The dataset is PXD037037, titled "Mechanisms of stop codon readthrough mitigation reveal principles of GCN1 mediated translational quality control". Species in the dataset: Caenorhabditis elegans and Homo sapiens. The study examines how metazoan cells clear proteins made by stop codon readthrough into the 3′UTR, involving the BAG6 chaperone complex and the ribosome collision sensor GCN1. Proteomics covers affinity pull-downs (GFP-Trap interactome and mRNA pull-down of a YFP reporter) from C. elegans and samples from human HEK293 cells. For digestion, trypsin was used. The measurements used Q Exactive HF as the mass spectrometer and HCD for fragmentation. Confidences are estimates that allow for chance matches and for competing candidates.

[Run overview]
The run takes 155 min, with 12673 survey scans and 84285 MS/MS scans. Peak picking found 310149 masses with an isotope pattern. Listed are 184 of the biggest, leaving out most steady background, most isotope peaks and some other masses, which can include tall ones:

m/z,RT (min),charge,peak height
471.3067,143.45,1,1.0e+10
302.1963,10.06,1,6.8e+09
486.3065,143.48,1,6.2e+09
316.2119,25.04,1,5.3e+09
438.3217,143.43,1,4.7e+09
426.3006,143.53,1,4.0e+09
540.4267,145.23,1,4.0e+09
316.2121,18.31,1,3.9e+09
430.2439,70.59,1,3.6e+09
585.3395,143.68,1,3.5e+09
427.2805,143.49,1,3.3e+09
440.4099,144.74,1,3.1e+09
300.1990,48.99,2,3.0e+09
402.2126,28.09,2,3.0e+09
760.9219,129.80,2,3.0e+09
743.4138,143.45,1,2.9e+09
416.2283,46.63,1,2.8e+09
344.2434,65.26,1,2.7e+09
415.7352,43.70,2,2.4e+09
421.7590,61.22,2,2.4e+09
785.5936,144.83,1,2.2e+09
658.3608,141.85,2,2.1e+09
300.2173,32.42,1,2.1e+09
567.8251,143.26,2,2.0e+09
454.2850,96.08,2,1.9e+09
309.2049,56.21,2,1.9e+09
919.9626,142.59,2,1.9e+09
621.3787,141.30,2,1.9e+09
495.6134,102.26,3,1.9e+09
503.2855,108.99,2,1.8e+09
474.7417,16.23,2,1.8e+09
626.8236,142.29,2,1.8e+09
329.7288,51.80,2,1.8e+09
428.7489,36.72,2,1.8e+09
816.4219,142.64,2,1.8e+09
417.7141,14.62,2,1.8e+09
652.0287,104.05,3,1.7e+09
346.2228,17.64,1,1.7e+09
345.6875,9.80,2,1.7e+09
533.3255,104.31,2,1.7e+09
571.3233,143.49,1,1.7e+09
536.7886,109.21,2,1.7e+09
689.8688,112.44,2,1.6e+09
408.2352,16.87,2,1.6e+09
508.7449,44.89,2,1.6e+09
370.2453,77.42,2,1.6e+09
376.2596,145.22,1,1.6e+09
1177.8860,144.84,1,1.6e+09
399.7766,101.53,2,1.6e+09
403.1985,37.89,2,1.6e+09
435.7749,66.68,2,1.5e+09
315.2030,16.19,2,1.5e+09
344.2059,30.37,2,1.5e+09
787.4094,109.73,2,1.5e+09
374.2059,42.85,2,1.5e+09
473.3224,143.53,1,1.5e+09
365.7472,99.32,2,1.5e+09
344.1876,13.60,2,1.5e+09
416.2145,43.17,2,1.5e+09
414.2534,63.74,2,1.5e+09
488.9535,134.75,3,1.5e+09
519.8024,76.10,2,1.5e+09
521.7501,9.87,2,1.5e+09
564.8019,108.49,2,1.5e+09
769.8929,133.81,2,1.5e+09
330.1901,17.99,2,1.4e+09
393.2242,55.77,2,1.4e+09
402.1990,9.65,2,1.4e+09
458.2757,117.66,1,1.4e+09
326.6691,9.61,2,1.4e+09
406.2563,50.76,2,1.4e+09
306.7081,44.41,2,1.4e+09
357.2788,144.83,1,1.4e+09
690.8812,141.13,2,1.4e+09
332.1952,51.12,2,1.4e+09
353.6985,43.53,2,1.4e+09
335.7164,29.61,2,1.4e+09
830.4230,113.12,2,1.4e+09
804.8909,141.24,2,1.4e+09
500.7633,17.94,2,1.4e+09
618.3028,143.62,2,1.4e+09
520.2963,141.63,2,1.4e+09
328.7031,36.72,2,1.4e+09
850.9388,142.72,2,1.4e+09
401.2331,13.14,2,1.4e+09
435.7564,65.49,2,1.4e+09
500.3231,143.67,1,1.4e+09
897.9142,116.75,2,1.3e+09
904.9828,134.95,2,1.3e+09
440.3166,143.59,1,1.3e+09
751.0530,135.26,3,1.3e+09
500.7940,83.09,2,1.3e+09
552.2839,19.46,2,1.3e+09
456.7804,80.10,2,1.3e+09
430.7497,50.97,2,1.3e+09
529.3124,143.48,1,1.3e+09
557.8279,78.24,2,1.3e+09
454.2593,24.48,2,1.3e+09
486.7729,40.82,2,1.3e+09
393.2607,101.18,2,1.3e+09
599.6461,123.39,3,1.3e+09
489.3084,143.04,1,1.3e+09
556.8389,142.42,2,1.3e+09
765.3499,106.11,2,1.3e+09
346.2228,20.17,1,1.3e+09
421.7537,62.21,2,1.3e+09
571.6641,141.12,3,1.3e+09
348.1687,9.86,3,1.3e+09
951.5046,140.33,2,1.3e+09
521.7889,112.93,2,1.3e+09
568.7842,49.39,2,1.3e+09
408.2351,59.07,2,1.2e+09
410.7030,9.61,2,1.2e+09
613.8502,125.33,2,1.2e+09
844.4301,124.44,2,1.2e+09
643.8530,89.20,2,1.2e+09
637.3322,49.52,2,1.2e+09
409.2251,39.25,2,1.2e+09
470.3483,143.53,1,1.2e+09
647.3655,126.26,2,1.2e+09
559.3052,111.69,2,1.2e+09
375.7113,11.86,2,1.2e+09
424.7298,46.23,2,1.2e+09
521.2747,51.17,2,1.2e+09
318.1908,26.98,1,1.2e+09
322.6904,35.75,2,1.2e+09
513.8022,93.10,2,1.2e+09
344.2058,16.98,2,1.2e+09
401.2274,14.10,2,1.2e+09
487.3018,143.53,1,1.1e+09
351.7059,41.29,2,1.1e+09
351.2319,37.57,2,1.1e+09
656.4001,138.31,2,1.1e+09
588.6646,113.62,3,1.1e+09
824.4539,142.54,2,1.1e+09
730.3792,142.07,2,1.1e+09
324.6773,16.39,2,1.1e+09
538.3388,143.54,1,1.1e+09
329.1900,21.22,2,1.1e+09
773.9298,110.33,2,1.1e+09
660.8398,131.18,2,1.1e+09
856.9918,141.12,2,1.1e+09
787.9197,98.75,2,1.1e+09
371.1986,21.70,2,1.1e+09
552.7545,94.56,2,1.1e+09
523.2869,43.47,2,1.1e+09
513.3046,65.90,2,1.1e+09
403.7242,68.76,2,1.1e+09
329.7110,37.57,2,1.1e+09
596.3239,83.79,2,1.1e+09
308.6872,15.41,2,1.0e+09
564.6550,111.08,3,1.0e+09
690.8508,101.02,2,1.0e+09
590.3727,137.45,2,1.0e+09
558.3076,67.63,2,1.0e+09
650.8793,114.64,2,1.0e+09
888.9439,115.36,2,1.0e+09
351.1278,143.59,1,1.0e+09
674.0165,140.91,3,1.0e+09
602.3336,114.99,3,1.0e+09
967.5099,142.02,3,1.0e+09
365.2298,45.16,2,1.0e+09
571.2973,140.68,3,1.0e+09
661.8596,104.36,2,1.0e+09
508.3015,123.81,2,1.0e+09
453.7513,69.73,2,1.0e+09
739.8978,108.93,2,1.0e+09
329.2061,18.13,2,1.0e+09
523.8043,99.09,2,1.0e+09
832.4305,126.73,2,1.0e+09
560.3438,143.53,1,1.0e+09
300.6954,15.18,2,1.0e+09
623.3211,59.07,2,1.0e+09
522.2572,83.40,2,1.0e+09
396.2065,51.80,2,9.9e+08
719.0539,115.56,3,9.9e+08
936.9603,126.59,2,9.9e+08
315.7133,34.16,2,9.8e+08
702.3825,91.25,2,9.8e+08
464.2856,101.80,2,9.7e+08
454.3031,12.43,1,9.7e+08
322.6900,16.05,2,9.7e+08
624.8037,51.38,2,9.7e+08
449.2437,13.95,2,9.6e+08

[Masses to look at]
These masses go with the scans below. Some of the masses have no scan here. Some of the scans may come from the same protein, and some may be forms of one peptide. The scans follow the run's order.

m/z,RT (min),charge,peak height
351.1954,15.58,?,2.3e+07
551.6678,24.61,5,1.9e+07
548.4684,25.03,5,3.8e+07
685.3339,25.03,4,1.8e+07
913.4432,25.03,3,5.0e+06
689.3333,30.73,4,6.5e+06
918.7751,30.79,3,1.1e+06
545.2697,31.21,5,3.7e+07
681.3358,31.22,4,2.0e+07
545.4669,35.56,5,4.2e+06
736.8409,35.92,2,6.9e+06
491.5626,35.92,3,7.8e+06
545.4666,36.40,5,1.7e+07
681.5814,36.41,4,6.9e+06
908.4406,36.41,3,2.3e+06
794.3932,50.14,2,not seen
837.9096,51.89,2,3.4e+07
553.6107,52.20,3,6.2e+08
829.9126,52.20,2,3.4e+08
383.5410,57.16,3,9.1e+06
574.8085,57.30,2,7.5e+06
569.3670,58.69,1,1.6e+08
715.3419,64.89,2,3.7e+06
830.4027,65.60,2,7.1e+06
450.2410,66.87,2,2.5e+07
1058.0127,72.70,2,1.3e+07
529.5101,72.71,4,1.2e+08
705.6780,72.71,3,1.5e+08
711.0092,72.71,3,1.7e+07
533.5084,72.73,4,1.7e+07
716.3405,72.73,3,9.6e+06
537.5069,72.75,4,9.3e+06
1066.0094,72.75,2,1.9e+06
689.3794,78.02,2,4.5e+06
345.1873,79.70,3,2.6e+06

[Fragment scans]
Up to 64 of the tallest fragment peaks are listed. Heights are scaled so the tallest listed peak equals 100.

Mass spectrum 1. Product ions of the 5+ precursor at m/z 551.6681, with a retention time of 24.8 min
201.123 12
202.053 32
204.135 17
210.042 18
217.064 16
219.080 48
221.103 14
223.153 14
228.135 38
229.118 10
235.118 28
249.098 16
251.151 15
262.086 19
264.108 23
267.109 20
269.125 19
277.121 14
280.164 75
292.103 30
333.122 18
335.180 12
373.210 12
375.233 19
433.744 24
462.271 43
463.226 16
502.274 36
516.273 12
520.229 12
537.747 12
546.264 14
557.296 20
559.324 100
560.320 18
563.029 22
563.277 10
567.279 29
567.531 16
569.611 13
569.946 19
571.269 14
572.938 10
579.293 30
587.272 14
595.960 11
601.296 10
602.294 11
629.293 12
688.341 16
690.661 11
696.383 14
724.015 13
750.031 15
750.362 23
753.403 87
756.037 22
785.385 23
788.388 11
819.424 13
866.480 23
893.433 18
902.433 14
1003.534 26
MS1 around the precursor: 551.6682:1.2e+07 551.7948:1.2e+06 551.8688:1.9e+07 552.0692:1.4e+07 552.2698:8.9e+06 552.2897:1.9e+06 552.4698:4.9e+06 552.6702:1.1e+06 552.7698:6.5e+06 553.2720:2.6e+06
Candidate sequences: {"GVAM[Oxidation]NPVEHPHGGGNH[Oxidation]QHIGHPSTVR": 0.30, "GVAMNP[Oxidation]VEHPHGGGNH[Oxidation]QHIGHPSTVR": 0.10, "GVAMNPVEH[Oxidation]PHGGGNH[Oxidation]QHIGHPSTVR": 0.10}
These differ only in where the modification sits.
Protein: Large ribosomal subunit protein uL2 (rpl-8, Q9XVF7), if the peptide is right
Labelled peaks for the first candidate:
y5	559.324
y7	753.403
y5(2+)	280.164
internal AM[Oxidation]	219.080
y4	462.271
b3	228.135
y9(2+)	502.274
internal HP	235.118
y9	1003.534
y8(2+)	433.744
y15(2+)	785.385
y8	866.480
y21(3+)	756.037
y10-H2O(2+)	557.296
internal EH	267.109
internal M[Oxidation]N	262.086
y16(3+) isotope	569.946
y3	375.233
internal AM[Oxidation]N	333.122
y17-H2O(2+)	893.433
internal EH-H2O	249.098
internal PVEH	463.226
internal HI	251.151
y17(2+)	902.433
internal HI-CO	223.153
y6	696.383
y16(3+)	569.611
internal TV	201.123
internal PHGGGN	520.229
y9(3+)	335.180
y19(3+)	690.661
internal VE	229.118

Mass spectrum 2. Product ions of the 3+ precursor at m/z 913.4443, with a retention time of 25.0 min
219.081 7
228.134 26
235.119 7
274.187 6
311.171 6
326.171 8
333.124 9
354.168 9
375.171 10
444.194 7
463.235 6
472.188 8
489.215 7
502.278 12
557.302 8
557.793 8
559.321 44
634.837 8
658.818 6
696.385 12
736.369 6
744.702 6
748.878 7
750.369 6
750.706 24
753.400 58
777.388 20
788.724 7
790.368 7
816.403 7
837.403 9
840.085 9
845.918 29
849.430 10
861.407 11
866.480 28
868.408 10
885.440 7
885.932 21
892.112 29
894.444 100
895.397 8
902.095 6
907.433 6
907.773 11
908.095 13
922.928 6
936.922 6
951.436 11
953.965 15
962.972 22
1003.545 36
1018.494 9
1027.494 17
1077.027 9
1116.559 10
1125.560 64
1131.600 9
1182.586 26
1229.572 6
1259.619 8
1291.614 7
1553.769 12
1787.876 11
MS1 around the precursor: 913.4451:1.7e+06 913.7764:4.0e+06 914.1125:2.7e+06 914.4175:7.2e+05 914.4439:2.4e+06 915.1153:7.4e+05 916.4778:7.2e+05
Candidate sequences: {"GVAM[Oxidation]NPVEHPHGGGNHQHIGHPSTVR": 0.99}
Protein: Large ribosomal subunit protein uL2 (rpl-8, Q9XVF7)
Labelled peaks:
y17(2+)	894.444
y21(2+)	1125.560
y7	753.400
y5	559.321
y9	1003.545
y16(2+)	845.918
precursor-CH4SO(3+)	892.112
y8	866.480
y22(2+)	1182.586
b3	228.134
y18(2+)	962.972
y17-NH3(2+)	885.932
y15(2+)	777.388
y19(2+)	1027.494
y18-H2O(2+)	953.965
y9(2+)	502.278
y6	696.385
y15	1553.769
y17	1787.876
precursor-NH3(3+)	907.773
b9	951.436
y24(3+)	861.407
b4	375.171
y21-H2O(2+)	1116.559
y10	1131.600
y19-H2O(2+)	1018.494
y16-NH3(2+)	837.403
y20(2+)	1077.027
internal AM[Oxidation]N	333.124
y24-CH4SO(2+)	1259.619
y10-NH3(2+)	557.793
internal PVE	326.171
b5-NH3	472.188
y10-H2O(2+)	557.302
y11(2+)	634.837
b5	489.215
y24(2+)	1291.614
y17-H2O(2+)	885.440
y14(2+)	748.878
internal AM[Oxidation]	219.081
internal HP	235.119
b4-CH4SO	311.171
y7-NH3	736.369
y2	274.187
precursor-H2O(3+)	907.433
b18(2+)	936.922

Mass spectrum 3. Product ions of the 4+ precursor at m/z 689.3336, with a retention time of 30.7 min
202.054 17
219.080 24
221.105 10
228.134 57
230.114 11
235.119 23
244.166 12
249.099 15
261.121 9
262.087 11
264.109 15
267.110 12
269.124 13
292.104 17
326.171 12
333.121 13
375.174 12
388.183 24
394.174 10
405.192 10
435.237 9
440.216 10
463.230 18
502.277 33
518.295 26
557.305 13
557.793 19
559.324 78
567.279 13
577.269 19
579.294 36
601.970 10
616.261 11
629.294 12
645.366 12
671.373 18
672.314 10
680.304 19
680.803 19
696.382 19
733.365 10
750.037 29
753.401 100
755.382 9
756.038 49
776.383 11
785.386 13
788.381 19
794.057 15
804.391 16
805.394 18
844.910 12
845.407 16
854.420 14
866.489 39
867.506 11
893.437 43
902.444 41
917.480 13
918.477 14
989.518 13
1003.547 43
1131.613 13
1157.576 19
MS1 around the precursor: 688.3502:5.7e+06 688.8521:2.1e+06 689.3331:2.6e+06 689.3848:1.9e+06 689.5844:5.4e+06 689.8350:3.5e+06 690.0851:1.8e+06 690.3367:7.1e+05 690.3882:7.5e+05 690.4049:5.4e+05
Candidate sequences: {"GVAM[Oxidation]NPVEHPHGGGNH[Oxidation]QHIGHPSTVR": 0.30}
Protein: Large ribosomal subunit protein uL2 (rpl-8, Q9XVF7), if the peptide is right
Labelled peaks:
y7	753.401
y5	559.324
b3	228.134
y21(3+)	756.038
y17-H2O(2+)	893.437
y9	1003.547
y17(2+)	902.444
y8	866.489
y9(2+)	502.277
internal AM[Oxidation]	219.080
internal HP	235.119
y10-NH3(2+)	557.793
y6	696.382
internal PVEH	463.230
y16-NH3(2+)	845.407
internal EH-H2O	249.099
y22(3+)	794.057
y10	1131.613
y10-H2O(2+)	557.305
y15(2+)	785.386
y16-H2O(2+)	844.910
internal PVE	326.171
b4	375.174
internal EH	267.110
y15-H2O(2+)	776.383
internal M[Oxidation]N	262.087
internal NPVE	440.216
y17(3+)	601.970

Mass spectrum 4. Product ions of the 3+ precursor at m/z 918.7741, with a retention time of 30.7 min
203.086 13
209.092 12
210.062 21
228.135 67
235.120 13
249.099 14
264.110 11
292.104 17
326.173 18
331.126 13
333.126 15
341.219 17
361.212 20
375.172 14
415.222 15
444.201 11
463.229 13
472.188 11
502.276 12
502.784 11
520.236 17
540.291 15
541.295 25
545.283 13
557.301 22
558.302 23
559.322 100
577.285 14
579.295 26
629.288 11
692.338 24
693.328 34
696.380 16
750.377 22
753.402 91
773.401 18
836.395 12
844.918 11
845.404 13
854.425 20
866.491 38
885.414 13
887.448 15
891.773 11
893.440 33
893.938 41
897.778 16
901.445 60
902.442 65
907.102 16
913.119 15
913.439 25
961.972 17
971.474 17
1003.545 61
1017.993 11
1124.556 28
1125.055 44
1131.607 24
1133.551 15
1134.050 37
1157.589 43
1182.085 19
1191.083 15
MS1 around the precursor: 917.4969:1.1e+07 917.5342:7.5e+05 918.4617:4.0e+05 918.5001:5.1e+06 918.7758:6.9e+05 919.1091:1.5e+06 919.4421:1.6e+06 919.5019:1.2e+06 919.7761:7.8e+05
Candidate sequences: {"GVAM[Oxidation]NPVEHP[Oxidation]HGGGNHQHIGHPSTVR": 0.15, "GVAM[Oxidation]NPVEHPH[Oxidation]GGGNHQHIGHPSTVR": 0.10, "GVAM[Oxidation]NPVEHPHGGGNH[Oxidation]QHIGHPSTVR": 0.10}
These differ only in where the modification sits.
Protein: Large ribosomal subunit protein uL2 (rpl-8, Q9XVF7), if the peptide is right
Labelled peaks for the first candidate:
y5	559.322
y7	753.402
b3	228.135
y17(2+)	902.442
y9	1003.545
y21-H2O(2+) isotope	1125.055
y17-NH3(2+)	893.938
y8	866.491
y21(2+) isotope	1134.050
y17-H2O(2+)	893.440
y21-H2O(2+)	1124.556
y10	1131.607
b8-CH4SO	750.377
y10-H2O(2+)	557.301
internal PVE	326.173
y18-H2O(2+)	961.972
y6	696.380
internal AM[Oxidation]N	333.126
y21(2+)	1133.551
b4	375.172
internal PVEH	463.229
internal HP	235.120
y9(2+)	502.276
b5-NH3	472.188

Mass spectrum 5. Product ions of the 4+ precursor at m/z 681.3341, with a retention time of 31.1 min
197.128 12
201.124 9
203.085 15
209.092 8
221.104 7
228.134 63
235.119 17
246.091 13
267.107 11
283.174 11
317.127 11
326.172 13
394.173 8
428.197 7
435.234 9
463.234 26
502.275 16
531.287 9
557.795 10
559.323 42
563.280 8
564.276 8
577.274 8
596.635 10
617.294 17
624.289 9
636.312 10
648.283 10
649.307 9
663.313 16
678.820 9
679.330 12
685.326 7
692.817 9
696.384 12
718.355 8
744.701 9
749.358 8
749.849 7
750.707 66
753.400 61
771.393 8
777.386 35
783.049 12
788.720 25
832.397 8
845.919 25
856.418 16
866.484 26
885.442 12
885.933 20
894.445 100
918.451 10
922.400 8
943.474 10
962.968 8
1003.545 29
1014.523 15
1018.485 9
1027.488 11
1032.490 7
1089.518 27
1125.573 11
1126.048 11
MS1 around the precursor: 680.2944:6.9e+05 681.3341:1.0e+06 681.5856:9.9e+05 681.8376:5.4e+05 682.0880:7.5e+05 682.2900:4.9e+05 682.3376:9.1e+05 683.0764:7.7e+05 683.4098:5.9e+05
Against scan 2, this peptide measures about 16.00 Da lighter. The peaks in common include scan 2's y8, y9, y9(2+), y15(2+), y16(2+), y17(2+), y18(2+) and y19(2+).
Candidate sequences: {"GVAMNPVEHPHGGGNHQHIGHPSTVR": 0.99}
Protein: Large ribosomal subunit protein uL2 (rpl-8, Q9XVF7)
Labelled peaks:
y17(2+)	894.445
y21(3+)	750.707
b3	228.134
y7	753.400
y5	559.323
y15(2+)	777.386
y9	1003.545
y8	866.484
y16(2+)	845.919
y22(3+)	788.720
y17-NH3(2+)	885.933
internal HP	235.119
y9(2+)	502.275
internal AM	203.085
internal PVE	326.172
internal MN	246.091
internal PV	197.128
y17-H2O(2+)	885.442
y6	696.384
internal AMN	317.127
y19(2+)	1027.488
internal EH	267.107
y10-NH3(2+)	557.795
y17(3+)	596.635
internal TV	201.124
y19-H2O(2+)	1018.485
y20(3+)	718.355
y16(3+)	564.276
y23(3+)	832.397
y18(2+)	962.968
b10	1032.490
y19(3+)	685.326

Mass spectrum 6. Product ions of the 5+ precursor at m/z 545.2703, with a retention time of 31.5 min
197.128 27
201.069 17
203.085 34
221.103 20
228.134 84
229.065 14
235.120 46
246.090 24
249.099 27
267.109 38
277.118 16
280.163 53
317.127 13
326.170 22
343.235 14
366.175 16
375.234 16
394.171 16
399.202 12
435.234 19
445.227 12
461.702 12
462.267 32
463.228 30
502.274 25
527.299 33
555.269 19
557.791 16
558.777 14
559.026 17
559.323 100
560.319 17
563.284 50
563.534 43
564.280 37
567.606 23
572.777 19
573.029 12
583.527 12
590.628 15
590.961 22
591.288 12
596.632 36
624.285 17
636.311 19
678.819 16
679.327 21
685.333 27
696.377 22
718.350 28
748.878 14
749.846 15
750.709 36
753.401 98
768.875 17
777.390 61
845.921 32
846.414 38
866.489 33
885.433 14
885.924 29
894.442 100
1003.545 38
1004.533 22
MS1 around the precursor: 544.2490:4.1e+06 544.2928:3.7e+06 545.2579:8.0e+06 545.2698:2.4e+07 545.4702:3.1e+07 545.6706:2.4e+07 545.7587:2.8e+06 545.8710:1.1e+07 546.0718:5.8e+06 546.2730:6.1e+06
The same neutral mass as scan 5, at another charge and at about the same time. The peaks in common include that scan's y15(2+), y16(2+), y16(3+), y17(2+), y17(3+), y19(3+), y20(3+) and y21(3+).
Candidate sequences: {"GVAMNPVEHPHGGGNHQHIGHPSTVR": 0.99}
Protein: Large ribosomal subunit protein uL2 (rpl-8, Q9XVF7)
Labelled peaks:
y17(2+)	894.442
y5	559.323
y7	753.401
b3	228.134
y15(2+)	777.390
y5(2+)	280.163
internal HP	235.120
y9	1003.545
internal EH	267.109
y16(3+)	564.280
y21(3+)	750.709
y17(3+)	596.632
internal AM	203.085
y8	866.489
y4	462.267
y16(2+)	845.921
internal PVEH	463.228
y17-NH3(2+)	885.924
y20(3+)	718.350
internal PV	197.128
y19(3+)	685.333
internal EH-H2O	249.099
y9(2+)	502.274
internal MN	246.090
internal PVE	326.170
y6	696.377
y15-NH3(2+)	768.875
internal VEH	366.175
y10-NH3(2+)	557.791
y3	375.234
y17-H2O(2+)	885.433
y14(2+)	748.878
internal AMN	317.127

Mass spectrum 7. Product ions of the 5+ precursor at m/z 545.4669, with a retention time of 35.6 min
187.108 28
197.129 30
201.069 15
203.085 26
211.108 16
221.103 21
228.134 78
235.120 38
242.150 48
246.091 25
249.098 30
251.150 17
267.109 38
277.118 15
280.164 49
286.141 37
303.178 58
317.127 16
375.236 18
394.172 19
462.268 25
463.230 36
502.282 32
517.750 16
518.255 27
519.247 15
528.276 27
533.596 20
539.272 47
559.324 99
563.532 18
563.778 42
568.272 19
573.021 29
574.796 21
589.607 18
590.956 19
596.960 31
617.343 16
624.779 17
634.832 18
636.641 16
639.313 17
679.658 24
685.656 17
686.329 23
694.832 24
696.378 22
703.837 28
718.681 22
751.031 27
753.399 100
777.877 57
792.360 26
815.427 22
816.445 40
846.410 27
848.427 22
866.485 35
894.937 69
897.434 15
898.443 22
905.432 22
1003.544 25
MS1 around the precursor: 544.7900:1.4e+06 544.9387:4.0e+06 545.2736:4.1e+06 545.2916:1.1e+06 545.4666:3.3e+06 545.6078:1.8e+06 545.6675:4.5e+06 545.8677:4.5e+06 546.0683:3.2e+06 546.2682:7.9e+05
Relative to scan 6, the neutral mass is about 0.98 Da heavier. The peaks in common include scan 6's y4, y5, y5(2+), y6, y7, y8, y9 and y9(2+). Shifted by that mass, divided by the ion's charge: scan 6's y15(2+) to 777.877, y16(2+) to 846.410, y17(2+) to 894.937, y17(3+) to 596.960, y19(3+) to 685.656.
Candidate sequences: {"GVAMNPVEHPHGGGN[Deamidated]HQHIGHPSTVR": 0.90}
Protein: Large ribosomal subunit protein uL2 (rpl-8, Q9XVF7)
Labelled peaks:
y7	753.399
y5	559.324
b3	228.134
y17(2+)	894.937
y15(2+)	777.877
y5(2+)	280.164
internal PST	286.141
internal PVEH	463.230
y8	866.485
y9(2+)	502.282
y17(3+)	596.960
y16(2+)	846.410
y21(3+)	751.031
y4	462.268
y9	1003.544
y6	696.378
y20(3+)	718.681
y11(2+)	634.832
y3	375.236
y19(3+)	685.656
internal AMN	317.127

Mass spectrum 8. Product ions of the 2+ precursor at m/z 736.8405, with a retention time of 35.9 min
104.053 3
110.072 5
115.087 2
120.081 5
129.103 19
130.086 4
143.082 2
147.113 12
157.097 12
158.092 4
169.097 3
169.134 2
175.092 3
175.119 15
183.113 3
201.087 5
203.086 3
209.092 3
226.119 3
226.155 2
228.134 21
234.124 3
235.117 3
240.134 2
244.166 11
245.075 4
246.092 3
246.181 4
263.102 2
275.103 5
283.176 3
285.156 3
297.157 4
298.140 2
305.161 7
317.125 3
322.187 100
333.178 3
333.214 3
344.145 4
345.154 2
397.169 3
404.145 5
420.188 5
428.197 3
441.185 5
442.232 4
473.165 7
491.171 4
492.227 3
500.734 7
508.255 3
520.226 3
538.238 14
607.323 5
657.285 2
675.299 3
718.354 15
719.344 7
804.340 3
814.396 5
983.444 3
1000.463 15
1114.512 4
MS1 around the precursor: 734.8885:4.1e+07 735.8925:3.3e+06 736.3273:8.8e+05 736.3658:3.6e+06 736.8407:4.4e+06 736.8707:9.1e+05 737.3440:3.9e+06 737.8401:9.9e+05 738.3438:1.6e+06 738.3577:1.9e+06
Candidate sequences: {"GVAMNPVEHPHGGGN": 0.99}
Protein: Large ribosomal subunit protein uL2 (rpl-8, Q9XVF7)
Labelled peaks:
b3	228.134
a2	129.103
y10	1000.463
y6	538.238
b2	157.097
y10(2+)	500.734
y5	441.185
immonium H	110.072
y11	1114.512
y8	804.340
immonium M	104.053
y7	675.299

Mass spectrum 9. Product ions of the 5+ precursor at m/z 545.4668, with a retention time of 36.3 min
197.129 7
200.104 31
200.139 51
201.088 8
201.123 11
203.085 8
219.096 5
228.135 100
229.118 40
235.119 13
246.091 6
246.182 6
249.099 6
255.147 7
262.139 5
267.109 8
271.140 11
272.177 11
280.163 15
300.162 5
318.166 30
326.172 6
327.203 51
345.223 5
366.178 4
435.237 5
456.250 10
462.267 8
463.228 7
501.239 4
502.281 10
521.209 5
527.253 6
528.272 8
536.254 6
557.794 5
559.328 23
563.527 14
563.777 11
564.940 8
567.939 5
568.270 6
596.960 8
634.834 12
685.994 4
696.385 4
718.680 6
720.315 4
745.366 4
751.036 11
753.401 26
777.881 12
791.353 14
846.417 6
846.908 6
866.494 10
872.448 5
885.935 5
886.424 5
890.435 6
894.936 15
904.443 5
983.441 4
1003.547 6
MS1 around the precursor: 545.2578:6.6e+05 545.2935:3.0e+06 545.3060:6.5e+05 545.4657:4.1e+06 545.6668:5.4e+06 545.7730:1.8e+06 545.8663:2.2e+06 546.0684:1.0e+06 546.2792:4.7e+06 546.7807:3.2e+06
Same precursor as scan 7. Shared peaks include that scan's y9(2+), y11(2+), y15(2+), y16(2+), y17(2+), y17(3+), y20(3+) and y21(3+).
Candidate sequences: {"GVAMNPVEHPHGGGN[Deamidated]HQHIGHPSTVR": 0.90}
Protein: Large ribosomal subunit protein uL2 (rpl-8, Q9XVF7)
Labelled peaks:
b3	228.135
a3	200.139
internal VE	229.118
y7	753.401
y5	559.328
y17(2+)	894.936
y5(2+)	280.163
internal HP	235.119
y15(2+)	777.881
y11(2+)	634.834
internal TV	201.123
y21(3+)	751.036
y9(2+)	502.281
y8	866.494
y4	462.267
y17(3+)	596.960
internal EH	267.109
internal AM	203.085
internal PV	197.129
internal PVEH	463.228
y20(3+)	718.680
internal EH-H2O	249.099
internal MN	246.091
internal PVE	326.172
y9	1003.547
y16(2+)	846.417
y17-H2O(2+)	885.935
internal PHGGGN[Deamidated]	521.209
y10-NH3(2+)	557.794
y17-NH3(2+)	886.424
y6	696.385
internal VEH	366.178

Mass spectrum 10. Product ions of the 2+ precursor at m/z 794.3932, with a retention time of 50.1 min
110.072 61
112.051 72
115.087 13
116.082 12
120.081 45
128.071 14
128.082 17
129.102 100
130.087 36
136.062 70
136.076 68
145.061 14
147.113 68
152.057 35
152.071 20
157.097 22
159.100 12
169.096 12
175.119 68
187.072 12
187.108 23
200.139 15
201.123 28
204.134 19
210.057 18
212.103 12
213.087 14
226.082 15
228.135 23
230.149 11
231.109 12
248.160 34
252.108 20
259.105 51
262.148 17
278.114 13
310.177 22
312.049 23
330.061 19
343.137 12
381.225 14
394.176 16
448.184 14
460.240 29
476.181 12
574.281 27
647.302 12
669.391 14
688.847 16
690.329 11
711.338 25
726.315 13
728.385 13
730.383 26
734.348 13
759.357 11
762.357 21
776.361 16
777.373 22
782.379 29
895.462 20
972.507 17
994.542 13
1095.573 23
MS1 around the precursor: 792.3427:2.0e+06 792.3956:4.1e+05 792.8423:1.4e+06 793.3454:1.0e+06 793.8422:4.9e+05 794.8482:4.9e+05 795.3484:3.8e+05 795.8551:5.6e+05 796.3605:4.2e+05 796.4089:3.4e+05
Candidate sequences: {"SGNYATVIAHNPDTK": 0.99}
Protein: Large ribosomal subunit protein uL2 (rpl-8, Q9XVF7)
Labelled peaks:
y1-H2O	129.102
immonium Y	136.076
y1	147.113
immonium H	110.072
b3	259.105
y1-NH3	130.087
y2	248.160
y7	782.379
y4	460.240
y5	574.281
y6	711.338
y10	1095.573
y8	895.462
b2	145.061
y9	994.542
a3	231.109
b5-NH3	476.181
y2-H2O	230.149

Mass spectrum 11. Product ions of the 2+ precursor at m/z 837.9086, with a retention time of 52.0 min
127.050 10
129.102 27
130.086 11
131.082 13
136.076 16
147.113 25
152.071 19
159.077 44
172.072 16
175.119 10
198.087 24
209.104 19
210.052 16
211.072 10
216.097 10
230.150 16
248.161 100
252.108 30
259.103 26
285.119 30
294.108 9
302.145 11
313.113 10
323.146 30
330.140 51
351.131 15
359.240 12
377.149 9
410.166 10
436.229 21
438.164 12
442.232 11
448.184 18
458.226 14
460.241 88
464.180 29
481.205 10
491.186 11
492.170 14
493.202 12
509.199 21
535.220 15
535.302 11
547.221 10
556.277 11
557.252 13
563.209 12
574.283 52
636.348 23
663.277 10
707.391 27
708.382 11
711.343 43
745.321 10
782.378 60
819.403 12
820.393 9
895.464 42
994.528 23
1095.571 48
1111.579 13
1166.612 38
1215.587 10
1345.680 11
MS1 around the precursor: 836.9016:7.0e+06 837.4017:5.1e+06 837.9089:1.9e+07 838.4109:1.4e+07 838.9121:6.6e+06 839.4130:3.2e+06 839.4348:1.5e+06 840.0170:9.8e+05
Candidate sequences: no peptide assigned

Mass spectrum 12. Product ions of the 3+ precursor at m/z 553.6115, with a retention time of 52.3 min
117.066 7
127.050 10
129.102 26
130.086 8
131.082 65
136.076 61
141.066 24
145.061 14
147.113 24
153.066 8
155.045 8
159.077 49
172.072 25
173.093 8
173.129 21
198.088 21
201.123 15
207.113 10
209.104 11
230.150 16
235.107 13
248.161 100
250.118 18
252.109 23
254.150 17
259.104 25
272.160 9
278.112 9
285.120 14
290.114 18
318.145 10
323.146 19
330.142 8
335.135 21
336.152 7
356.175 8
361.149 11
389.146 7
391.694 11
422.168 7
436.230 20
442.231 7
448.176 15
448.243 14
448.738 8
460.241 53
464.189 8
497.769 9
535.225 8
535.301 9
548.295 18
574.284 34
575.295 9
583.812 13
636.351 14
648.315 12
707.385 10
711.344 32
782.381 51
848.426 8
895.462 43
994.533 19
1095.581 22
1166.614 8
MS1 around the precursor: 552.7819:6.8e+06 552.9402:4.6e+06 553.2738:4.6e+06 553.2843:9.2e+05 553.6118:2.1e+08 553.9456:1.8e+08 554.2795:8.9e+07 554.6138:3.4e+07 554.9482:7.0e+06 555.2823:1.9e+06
Relative to scan 10, the neutral mass is about 71.04 Da heavier. The peaks in common include that scan's y2, y4, y5, y6, y7, y8, y9 and y10. Shifted by that mass: scan 10's b3 to 330.142 (b4 here).
Candidate sequences: {"ASGNYATVIAHNPDTK": 0.99}
Protein: Large ribosomal subunit protein uL2 (rpl-8, Q9XVF7)
Labelled peaks:
y2	248.161
a2	131.082
immonium Y	136.076
y4	460.241
y7	782.381
b2	159.077
y8	895.462
y5	574.284
y6	711.344
y1-H2O	129.102
internal GN	172.072
internal SGN	259.104
b2-H2O	141.066
y1	147.113
internal HN	252.109
y10	1095.581
internal GNY	335.135
internal TV-CO	173.129
b3-H2O	198.088
internal IAHN	436.230
y9	994.533
internal AHN	323.146
y10(2+)	548.295
internal NY-CO	250.118
internal ATV-H2O	254.150
y2-H2O	230.150
internal TV	201.123
internal SG	145.061
y11(2+)	583.812
internal YA	235.107
y7(2+)	391.694
internal AH	209.104
internal SG-H2O	127.050
internal YA-CO	207.113
internal NY	278.112
y9(2+)	497.769
y11-NH3(2+)	575.295
internal ATV	272.160
y11	1166.614
b4	330.142
y1-NH3	130.086
y3-H2O(2+)	173.093
internal HNPD	464.189
y6(2+)	356.175
y4-H2O	442.231
internal SG-CO	117.066
internal SGNY	422.168

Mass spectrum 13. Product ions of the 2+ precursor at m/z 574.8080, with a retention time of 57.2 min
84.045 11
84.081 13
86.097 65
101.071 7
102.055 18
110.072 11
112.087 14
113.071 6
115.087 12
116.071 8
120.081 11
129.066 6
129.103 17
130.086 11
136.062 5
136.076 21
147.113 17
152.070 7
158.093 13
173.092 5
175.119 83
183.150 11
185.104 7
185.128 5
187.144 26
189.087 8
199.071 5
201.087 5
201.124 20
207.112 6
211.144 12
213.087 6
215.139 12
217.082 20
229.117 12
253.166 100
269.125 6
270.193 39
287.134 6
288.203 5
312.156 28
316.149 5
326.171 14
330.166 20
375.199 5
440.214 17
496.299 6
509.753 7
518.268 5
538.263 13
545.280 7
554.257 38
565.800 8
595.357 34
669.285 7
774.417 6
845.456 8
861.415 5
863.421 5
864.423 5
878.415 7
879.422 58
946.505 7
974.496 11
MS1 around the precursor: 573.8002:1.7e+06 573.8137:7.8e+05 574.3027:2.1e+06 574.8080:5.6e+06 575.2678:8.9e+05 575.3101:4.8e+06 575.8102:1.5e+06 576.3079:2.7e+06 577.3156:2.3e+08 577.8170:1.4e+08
Candidate sequences: no peptide assigned

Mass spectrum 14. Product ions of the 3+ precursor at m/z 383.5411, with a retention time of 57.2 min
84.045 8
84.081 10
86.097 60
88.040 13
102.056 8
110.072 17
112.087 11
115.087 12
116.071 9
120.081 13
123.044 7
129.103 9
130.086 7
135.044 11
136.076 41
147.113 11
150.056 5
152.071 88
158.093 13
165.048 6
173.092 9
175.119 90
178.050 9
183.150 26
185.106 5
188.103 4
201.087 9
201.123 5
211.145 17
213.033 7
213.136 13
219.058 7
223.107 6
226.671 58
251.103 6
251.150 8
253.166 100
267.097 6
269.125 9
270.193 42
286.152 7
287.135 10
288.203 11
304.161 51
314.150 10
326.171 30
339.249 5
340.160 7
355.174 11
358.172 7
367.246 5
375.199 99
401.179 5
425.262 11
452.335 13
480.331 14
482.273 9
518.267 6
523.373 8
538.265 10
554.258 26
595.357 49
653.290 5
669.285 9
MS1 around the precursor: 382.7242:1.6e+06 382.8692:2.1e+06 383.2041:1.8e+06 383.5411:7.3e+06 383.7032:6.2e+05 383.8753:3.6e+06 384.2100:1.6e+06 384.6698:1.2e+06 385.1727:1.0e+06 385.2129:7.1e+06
Candidate sequences: no peptide assigned

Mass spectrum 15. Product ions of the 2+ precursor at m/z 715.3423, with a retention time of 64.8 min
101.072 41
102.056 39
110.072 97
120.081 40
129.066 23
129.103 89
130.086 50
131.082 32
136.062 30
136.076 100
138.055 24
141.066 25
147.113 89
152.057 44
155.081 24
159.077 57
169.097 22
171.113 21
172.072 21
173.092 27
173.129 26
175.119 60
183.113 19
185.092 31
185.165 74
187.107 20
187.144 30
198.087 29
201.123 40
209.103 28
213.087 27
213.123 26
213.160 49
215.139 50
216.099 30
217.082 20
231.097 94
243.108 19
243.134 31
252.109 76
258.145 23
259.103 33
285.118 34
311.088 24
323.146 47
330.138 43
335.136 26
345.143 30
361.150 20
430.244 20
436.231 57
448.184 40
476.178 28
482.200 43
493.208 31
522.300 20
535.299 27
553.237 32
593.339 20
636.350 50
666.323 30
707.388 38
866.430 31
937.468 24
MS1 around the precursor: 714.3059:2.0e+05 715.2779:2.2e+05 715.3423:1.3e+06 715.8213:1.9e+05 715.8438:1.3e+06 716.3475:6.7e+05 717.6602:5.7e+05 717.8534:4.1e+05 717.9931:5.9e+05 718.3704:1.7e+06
Relative to scan 12, this peptide measures about 229.14 Da lighter. Recurring here: scan 12's b2 and b4. Shifted by that mass: scan 12's y4 to 231.097 (y2 here), y5 to 345.143 (y3 here), y6 to 482.200 (y4 here), y7 to 553.237 (y5 here), y8 to 666.323 (y6 here).
Candidate sequences: {"ASGNYATVIAHNPD": 0.99}
Protein: Large ribosomal subunit protein uL2 (rpl-8, Q9XVF7)
Labelled peaks:
immonium Y	136.076
immonium H	110.072
y2	231.097
internal IAHN	436.231
b2	159.077
internal AHN	323.146
b4	330.138
y4	482.200
internal SGN	259.103
a2	131.082
y5	553.237
b5	493.208
y8	866.430
y3	345.143
y6	666.323
b3	216.099
b3-H2O	198.087
b5-NH3	476.178
y2-H2O	213.087
internal GNY	335.136
b2-H2O	141.066
y9	937.468

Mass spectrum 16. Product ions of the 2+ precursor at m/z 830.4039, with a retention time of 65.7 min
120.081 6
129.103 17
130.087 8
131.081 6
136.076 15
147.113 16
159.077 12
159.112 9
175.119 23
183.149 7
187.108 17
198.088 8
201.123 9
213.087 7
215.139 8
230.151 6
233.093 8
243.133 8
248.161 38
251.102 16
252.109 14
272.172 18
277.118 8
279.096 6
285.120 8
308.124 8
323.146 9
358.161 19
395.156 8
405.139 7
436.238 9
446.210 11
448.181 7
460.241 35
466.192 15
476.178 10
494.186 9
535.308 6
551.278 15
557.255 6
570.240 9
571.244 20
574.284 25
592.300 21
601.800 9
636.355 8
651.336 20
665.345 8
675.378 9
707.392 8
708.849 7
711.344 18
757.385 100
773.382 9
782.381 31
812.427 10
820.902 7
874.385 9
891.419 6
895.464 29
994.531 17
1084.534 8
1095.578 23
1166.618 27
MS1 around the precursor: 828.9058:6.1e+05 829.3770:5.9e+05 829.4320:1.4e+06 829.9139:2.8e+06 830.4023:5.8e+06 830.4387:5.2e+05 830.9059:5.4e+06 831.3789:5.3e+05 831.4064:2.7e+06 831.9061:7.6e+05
Against scan 12, the neutral mass is about 0.98 Da heavier. Recurring here: that scan's y4, y5, y6, y7, y8, y9, y10 and y11.
Candidate sequences: {"ASGN[Deamidated]YATVIAHNPDTK": 0.98}
Protein: Large ribosomal subunit protein uL2 (rpl-8, Q9XVF7)
Labelled peaks:
y2	248.161
y4	460.241
y7	782.381
y8	895.464
y11	1166.618
y5	574.284
y10	1095.578
y6	711.344
y1-H2O	129.103
y9	994.531
y1	147.113
a5	466.192
immonium Y	136.076
b2	159.077
b5-H2O	476.178
b5	494.186
internal AHN	323.146
y12(2+)	665.345
b3-H2O	198.088
y1-NH3	130.087
y5-NH3	557.255
y2-H2O	230.151
a2	131.081

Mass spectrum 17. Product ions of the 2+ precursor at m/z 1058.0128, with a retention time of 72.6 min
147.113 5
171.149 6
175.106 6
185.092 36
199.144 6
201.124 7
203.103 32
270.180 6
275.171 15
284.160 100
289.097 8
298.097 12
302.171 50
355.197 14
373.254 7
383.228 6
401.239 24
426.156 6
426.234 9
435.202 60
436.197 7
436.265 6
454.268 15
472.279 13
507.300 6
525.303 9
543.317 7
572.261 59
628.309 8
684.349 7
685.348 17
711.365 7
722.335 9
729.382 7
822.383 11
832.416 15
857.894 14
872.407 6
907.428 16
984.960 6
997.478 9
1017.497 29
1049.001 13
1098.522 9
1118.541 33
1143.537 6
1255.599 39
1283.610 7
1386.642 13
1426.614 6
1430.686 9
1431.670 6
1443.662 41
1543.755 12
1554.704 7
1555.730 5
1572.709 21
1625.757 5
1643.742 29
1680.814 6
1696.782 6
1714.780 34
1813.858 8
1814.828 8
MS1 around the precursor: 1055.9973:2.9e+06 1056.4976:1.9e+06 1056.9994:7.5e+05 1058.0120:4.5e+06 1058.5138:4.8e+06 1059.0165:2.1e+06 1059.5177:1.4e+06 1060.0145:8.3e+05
Candidate sequences: {"TTVVAAEGMHTGQFIHC[Carbamidomethyl]GAK": 0.99}
Protein: Large ribosomal subunit protein uL2 (rpl-8, Q9XVF7)
Labelled peaks:
b3-H2O	284.160
y4	435.202
y5	572.261
b3	302.171
y13	1443.662
y11	1255.599
b2-H2O	185.092
y16	1714.780
y10	1118.541
b2	203.103
y15	1643.742
y9	1017.497
b4	401.239
y14	1572.709
y6	685.348
y17(2+)	907.428
y3	275.171
y7	832.416
b5-H2O	454.268
y16(2+)	857.894
y12	1386.642
precursor-H2O(2+)	1049.001
b5	472.279
internal HC[Carbamidomethyl]	298.097
b15	1543.755
y15(2+)	822.383
b14	1430.686
b6-H2O	525.303
b10	997.478
b11	1098.522
y13(2+)	722.335
internal C[Carbamidomethyl]GA	289.097
y17	1813.858
y11(2+)	628.309
b13	1283.610
b8-H2O	711.365
b6	543.317
y2-NH3	201.124
b8	729.382
y14-H2O	1554.704
a2	175.106
b16	1680.814
internal VVA	270.180
y16-H2O	1696.782
b4-H2O	383.228
internal VV	199.144
internal VV-CO	171.149
internal HC[Carbamidomethyl]GA	426.156
b19(2+)	984.960
y1	147.113

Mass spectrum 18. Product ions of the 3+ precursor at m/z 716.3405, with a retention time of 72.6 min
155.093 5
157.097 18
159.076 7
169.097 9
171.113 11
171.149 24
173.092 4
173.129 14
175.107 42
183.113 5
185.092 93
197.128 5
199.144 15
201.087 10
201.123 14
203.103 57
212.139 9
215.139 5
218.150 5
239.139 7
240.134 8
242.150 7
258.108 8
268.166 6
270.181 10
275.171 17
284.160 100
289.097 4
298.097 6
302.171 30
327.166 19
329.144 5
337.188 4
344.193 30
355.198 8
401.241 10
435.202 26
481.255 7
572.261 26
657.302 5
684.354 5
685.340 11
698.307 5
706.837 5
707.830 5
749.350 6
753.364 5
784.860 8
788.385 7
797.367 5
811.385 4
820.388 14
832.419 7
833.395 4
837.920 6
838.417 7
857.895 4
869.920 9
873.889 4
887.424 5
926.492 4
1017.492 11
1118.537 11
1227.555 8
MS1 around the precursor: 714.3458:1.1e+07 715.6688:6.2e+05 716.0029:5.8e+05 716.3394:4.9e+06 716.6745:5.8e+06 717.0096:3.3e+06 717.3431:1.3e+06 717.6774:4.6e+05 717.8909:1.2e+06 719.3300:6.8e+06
Relative to scan 17, this peptide measures about 31.99 Da heavier. Recurring here: scan 17's b4, y3, y4, y5, y6, y7, y9 and y10. Shifted by that mass, divided by the ion's charge: that scan's y16(2+) to 873.889.
Candidate sequences: {"TTVVAAEGM[Dioxidation]HTGQFIHC[Carbamidomethyl]GAK": 0.80}
Protein: Large ribosomal subunit protein uL2 (rpl-8, Q9XVF7), if the peptide is right
Labelled peaks:
b3-H2O	284.160
b2-H2O	185.092
b2	203.103
a2	175.107
b3	302.171
y4	435.202
y5	572.261
internal VV-CO	171.149
y3	275.171
internal VV	199.144
y2-NH3	201.123
y10	1118.537
y9	1017.492
internal VA	171.113
y6	685.340
b4	401.241
internal AE	201.087
internal VVA	270.181
internal AEG	258.108
y7	832.419
b15(2+)	788.385
internal TG	159.076
internal VAA	242.150
internal HC[Carbamidomethyl]	298.097
y2	218.150
internal AAEG	329.144
internal C[Carbamidomethyl]GA	289.097
y16(2+)	873.889
internal AE-CO	173.092

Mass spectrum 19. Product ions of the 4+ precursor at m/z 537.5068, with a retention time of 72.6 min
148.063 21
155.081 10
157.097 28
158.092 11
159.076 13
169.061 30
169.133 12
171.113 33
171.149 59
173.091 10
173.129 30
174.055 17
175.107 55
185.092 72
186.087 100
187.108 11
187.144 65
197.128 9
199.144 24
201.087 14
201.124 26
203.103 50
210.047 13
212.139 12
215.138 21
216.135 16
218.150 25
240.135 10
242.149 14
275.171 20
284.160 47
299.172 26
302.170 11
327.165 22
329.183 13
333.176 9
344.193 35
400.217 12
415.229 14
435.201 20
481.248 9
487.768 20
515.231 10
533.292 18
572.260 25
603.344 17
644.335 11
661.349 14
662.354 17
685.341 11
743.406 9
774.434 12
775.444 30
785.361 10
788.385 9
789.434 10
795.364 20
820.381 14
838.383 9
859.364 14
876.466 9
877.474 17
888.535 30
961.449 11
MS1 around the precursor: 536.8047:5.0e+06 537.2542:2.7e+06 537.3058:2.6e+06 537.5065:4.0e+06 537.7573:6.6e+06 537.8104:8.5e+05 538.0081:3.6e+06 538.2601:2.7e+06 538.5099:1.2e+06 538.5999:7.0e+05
Candidate sequences: {"TTVVAAEGM[Dioxidation]HTGQFIHC[Carbamidomethyl]GAK": 0.35}
Protein: Large ribosomal subunit protein uL2 (rpl-8, Q9XVF7), if the peptide is right
Labelled peaks:
b2-H2O	185.092
a2	175.107
b2	203.103
b3-H2O	284.160
y2-NH3	201.124
y5	572.260
y2	218.150
y3	275.171
y4	435.201
internal VAA	242.149
y6	685.341
b3	302.170
b10(2+)	515.231

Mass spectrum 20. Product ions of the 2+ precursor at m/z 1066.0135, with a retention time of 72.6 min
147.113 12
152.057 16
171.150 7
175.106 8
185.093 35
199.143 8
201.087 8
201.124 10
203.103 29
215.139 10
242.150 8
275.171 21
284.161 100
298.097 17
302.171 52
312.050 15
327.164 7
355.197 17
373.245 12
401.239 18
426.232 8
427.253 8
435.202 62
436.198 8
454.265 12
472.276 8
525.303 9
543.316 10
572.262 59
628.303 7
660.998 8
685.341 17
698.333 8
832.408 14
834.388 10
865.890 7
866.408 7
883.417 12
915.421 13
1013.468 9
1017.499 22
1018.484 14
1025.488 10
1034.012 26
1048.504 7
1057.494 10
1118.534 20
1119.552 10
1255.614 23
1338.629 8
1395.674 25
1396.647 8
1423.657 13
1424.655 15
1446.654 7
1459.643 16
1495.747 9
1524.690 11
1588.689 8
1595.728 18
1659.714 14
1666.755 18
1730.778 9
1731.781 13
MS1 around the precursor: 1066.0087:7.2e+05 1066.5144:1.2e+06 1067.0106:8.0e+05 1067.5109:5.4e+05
Compared with scan 17, the neutral mass is about 16.00 Da heavier. Recurring here: scan 17's y4, y5, y6, y7, y9, y10, y11 and y11(2+). Shifted by that mass: that scan's b10 to 1013.468, y13 to 1459.643, y14 to 1588.689, y15 to 1659.714, y16 to 1730.778.
Candidate sequences: {"TTVVAAEGM[Oxidation]HTGQFIHC[Carbamidomethyl]GAK": 0.99}
Protein: Large ribosomal subunit protein uL2 (rpl-8, Q9XVF7)
Labelled peaks:
b3-H2O	284.161
y4	435.202
y5	572.262
b3	302.171
b2-H2O	185.093
b2	203.103
precursor-CH4SO(2+)	1034.012
y11	1255.614
y9	1017.499
y3	275.171
y10	1118.534
b4	401.239
y15-CH4SO	1595.728
y6	685.341
internal HC[Carbamidomethyl]	298.097
y13	1459.643
y7	832.408
y15	1659.714
y16 isotope	1731.781
y17(2+)	915.421
b5-H2O	454.265
a4	373.245
y1	147.113
y14-CH4SO	1524.690
precursor-NH3(2+)	1057.494
y2-NH3	201.124
b6	543.316
y16	1730.778
b10	1013.468
b15-CH4SO	1495.747
b6-H2O	525.303
internal AE	201.087
internal VV	199.143
y12-CH4SO	1338.629
a2	175.106
y14	1588.689
b5	472.276
internal VAA	242.150
b14	1446.654
y16(2+)	865.890
y11(2+)	628.303
internal VV-CO	171.150

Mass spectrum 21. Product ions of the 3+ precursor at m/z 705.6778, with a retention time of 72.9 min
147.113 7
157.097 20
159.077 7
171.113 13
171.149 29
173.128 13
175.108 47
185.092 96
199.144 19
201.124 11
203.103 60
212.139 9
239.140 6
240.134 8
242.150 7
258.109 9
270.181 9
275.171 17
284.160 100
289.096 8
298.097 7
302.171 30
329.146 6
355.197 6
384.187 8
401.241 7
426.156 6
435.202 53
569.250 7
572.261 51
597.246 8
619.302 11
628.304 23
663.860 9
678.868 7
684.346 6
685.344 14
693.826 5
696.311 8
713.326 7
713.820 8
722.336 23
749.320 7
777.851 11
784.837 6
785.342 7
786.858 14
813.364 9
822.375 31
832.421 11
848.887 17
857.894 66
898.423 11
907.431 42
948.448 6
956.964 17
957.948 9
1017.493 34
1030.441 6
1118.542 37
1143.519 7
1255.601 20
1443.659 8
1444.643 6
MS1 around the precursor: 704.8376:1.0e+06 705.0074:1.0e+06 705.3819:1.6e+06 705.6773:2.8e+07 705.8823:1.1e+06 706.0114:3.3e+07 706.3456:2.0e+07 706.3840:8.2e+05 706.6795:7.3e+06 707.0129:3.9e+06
Same neutral mass as scan 17, in a different charge state and at about the same time. The peaks in common include that scan's y10, y11, y11(2+), y13, y13(2+), y15(2+), y16(2+) and y17(2+).
Candidate sequences: {"TTVVAAEGMHTGQFIHC[Carbamidomethyl]GAK": 0.99}
Protein: Large ribosomal subunit protein uL2 (rpl-8, Q9XVF7)
Labelled peaks:
b3-H2O	284.160
b2-H2O	185.092
y16(2+)	857.894
b2	203.103
y4	435.202
y5	572.261
a2	175.108
y17(2+)	907.431
y10	1118.542
y9	1017.493
y15(2+)	822.375
b3	302.171
internal VV-CO	171.149
y11(2+)	628.304
y13(2+)	722.336
y11	1255.601
internal VV	199.144
y3	275.171
y16-H2O(2+)	848.887
y18(2+)	956.964
y14(2+)	786.858
y6	685.344
internal VA	171.113
y7	832.421
y2-NH3	201.124
y17-H2O(2+)	898.423
y14-H2O(2+)	777.851
y11-H2O(2+)	619.302
internal VVA	270.181
y15-H2O(2+)	813.364
internal AEG	258.109
internal C[Carbamidomethyl]GA	289.096
y13	1443.659
y13-NH3(2+)	713.820
internal VAA	242.150
internal TG	159.077
b4	401.241
internal HC[Carbamidomethyl]	298.097
y1	147.113
y13-H2O(2+)	713.326
internal HC[Carbamidomethyl]GA	426.156
internal AAEG	329.146
y18-NH3(2+)	948.448
y12(2+)	693.826

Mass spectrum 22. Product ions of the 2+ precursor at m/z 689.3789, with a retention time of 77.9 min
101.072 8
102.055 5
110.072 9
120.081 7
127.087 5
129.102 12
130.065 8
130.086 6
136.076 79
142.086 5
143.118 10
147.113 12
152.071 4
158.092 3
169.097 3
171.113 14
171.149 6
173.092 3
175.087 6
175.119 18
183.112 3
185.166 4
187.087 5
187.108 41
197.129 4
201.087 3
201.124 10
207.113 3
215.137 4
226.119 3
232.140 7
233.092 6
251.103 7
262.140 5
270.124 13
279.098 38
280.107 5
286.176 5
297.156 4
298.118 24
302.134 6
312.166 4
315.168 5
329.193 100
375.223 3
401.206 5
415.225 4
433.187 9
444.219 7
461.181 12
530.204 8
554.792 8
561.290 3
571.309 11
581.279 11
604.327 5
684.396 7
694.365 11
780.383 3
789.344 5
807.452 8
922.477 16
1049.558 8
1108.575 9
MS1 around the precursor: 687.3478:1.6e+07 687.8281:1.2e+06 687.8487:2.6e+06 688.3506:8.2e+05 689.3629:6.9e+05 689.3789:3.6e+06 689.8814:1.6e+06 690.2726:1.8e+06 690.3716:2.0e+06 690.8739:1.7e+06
Candidate sequences: {"GLVK[Carboxymethyl]DIIHDPGR": 0.75}
Protein: Large ribosomal subunit protein uL2 (rpl-8, Q9XVF7) (or a close relative), if the peptide is right
Labelled peaks:
y3	329.193
y1	175.119
y8	922.477
b2	171.113
y5	581.279
b5	571.309
y6	694.365
a2	143.118
immonium H	110.072
y9	1108.575
y7	807.452
y9(2+)	554.792
b9	1049.558
b6	684.396
y4	444.219
y2	232.140
internal VK[Carboxymethyl]D	401.206
y10(2+)	604.327
y3-NH3	312.166
y1-NH3	158.092

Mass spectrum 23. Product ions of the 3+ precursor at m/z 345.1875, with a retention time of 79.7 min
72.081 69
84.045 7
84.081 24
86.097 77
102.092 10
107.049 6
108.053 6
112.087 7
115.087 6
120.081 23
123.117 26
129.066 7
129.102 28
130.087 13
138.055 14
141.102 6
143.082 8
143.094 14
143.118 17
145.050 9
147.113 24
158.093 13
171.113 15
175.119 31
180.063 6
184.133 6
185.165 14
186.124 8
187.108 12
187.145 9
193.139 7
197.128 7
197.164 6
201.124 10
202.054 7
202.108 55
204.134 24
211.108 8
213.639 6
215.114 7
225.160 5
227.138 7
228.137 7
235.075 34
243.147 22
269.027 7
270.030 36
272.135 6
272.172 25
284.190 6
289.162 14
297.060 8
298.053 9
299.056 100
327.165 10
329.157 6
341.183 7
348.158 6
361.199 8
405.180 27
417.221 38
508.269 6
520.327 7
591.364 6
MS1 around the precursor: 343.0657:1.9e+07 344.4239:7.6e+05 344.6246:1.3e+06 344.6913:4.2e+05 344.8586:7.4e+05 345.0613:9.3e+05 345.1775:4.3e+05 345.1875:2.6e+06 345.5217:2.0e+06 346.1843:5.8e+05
Candidate sequences: {"AM[Dioxidation]IGLVAGGGR": 0.85}
Protein: Large ribosomal subunit protein uL2 (rpl-8, Q9XVF7)
Labelled peaks:
immonium L/I	86.097
immonium V	72.081
y5	417.221
b2	235.075
y1	175.119
b4	405.180
y3	289.162
y1-NH3	158.093
y2-NH3	215.114
internal VAG	228.137
immonium R-NH3	112.087
y4-NH3	329.157
y3-NH3	272.135
b3	348.158

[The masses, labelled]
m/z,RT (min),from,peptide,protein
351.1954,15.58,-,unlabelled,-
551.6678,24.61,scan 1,GVAM[Oxidation]NPVEHPHGGGNH[Oxidation]QHIGHPSTVR (only a guess),"rpl-8, if the peptide is right"
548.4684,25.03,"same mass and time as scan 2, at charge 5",GVAM[Oxidation]NPVEHPHGGGNHQHIGHPSTVR,rpl-8
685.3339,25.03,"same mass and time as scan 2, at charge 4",GVAM[Oxidation]NPVEHPHGGGNHQHIGHPSTVR,rpl-8
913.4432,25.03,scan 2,GVAM[Oxidation]NPVEHPHGGGNHQHIGHPSTVR,rpl-8
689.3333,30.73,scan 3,GVAM[Oxidation]NPVEHPHGGGNH[Oxidation]QHIGHPSTVR (only a guess),"rpl-8, if the peptide is right"
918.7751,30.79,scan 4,GVAM[Oxidation]NPVEHP[Oxidation]HGGGNHQHIGHPSTVR (only a guess),"rpl-8, if the peptide is right"
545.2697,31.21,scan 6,GVAMNPVEHPHGGGNHQHIGHPSTVR,rpl-8
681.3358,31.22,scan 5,GVAMNPVEHPHGGGNHQHIGHPSTVR,rpl-8
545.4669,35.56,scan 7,GVAMNPVEHPHGGGN[Deamidated]HQHIGHPSTVR,rpl-8
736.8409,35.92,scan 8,GVAMNPVEHPHGGGN,rpl-8
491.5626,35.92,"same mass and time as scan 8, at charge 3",GVAMNPVEHPHGGGN,rpl-8
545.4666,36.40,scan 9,GVAMNPVEHPHGGGN[Deamidated]HQHIGHPSTVR,rpl-8
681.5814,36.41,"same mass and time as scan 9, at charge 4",GVAMNPVEHPHGGGN[Deamidated]HQHIGHPSTVR,rpl-8
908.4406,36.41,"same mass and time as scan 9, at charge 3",GVAMNPVEHPHGGGN[Deamidated]HQHIGHPSTVR,rpl-8
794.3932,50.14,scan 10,SGNYATVIAHNPDTK,rpl-8
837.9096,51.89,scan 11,unlabelled,-
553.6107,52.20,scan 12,ASGNYATVIAHNPDTK,rpl-8
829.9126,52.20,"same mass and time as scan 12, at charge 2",ASGNYATVIAHNPDTK,rpl-8
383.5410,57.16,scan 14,unlabelled,-
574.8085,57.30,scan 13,unlabelled,-
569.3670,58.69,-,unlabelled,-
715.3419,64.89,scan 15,ASGNYATVIAHNPD,rpl-8
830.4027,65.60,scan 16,ASGN[Deamidated]YATVIAHNPDTK,rpl-8
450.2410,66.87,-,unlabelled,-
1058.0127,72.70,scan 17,TTVVAAEGMHTGQFIHC[Carbamidomethyl]GAK,rpl-8
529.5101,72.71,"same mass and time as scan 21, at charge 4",TTVVAAEGMHTGQFIHC[Carbamidomethyl]GAK,rpl-8
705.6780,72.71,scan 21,TTVVAAEGMHTGQFIHC[Carbamidomethyl]GAK,rpl-8
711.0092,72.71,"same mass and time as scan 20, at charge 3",TTVVAAEGM[Oxidation]HTGQFIHC[Carbamidomethyl]GAK,rpl-8
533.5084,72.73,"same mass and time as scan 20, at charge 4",TTVVAAEGM[Oxidation]HTGQFIHC[Carbamidomethyl]GAK,rpl-8
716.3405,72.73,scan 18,TTVVAAEGM[Dioxidation]HTGQFIHC[Carbamidomethyl]GAK (uncertain),"rpl-8, if the peptide is right"
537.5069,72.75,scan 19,TTVVAAEGM[Dioxidation]HTGQFIHC[Carbamidomethyl]GAK (only a guess),"rpl-8, if the peptide is right"
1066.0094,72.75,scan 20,TTVVAAEGM[Oxidation]HTGQFIHC[Carbamidomethyl]GAK,rpl-8
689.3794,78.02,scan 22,GLVK[Carboxymethyl]DIIHDPGR (uncertain),"rpl-8 (or a close relative), if the peptide is right"
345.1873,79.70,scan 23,AM[Dioxidation]IGLVAGGGR,rpl-8

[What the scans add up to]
- Scans 2, 5, 6, 7, 8, 9, 10, 12, 15, 16, 17, 20, 21 and 23: 7 peptides of Large ribosomal subunit protein uL2 (rpl-8, Q9XVF7). These scans cover residues 74-93, 129-144, 164-174 and 201-226 of its 260 residues. Scans 1, 3, 4, 18, 19 and 22 may belong here too.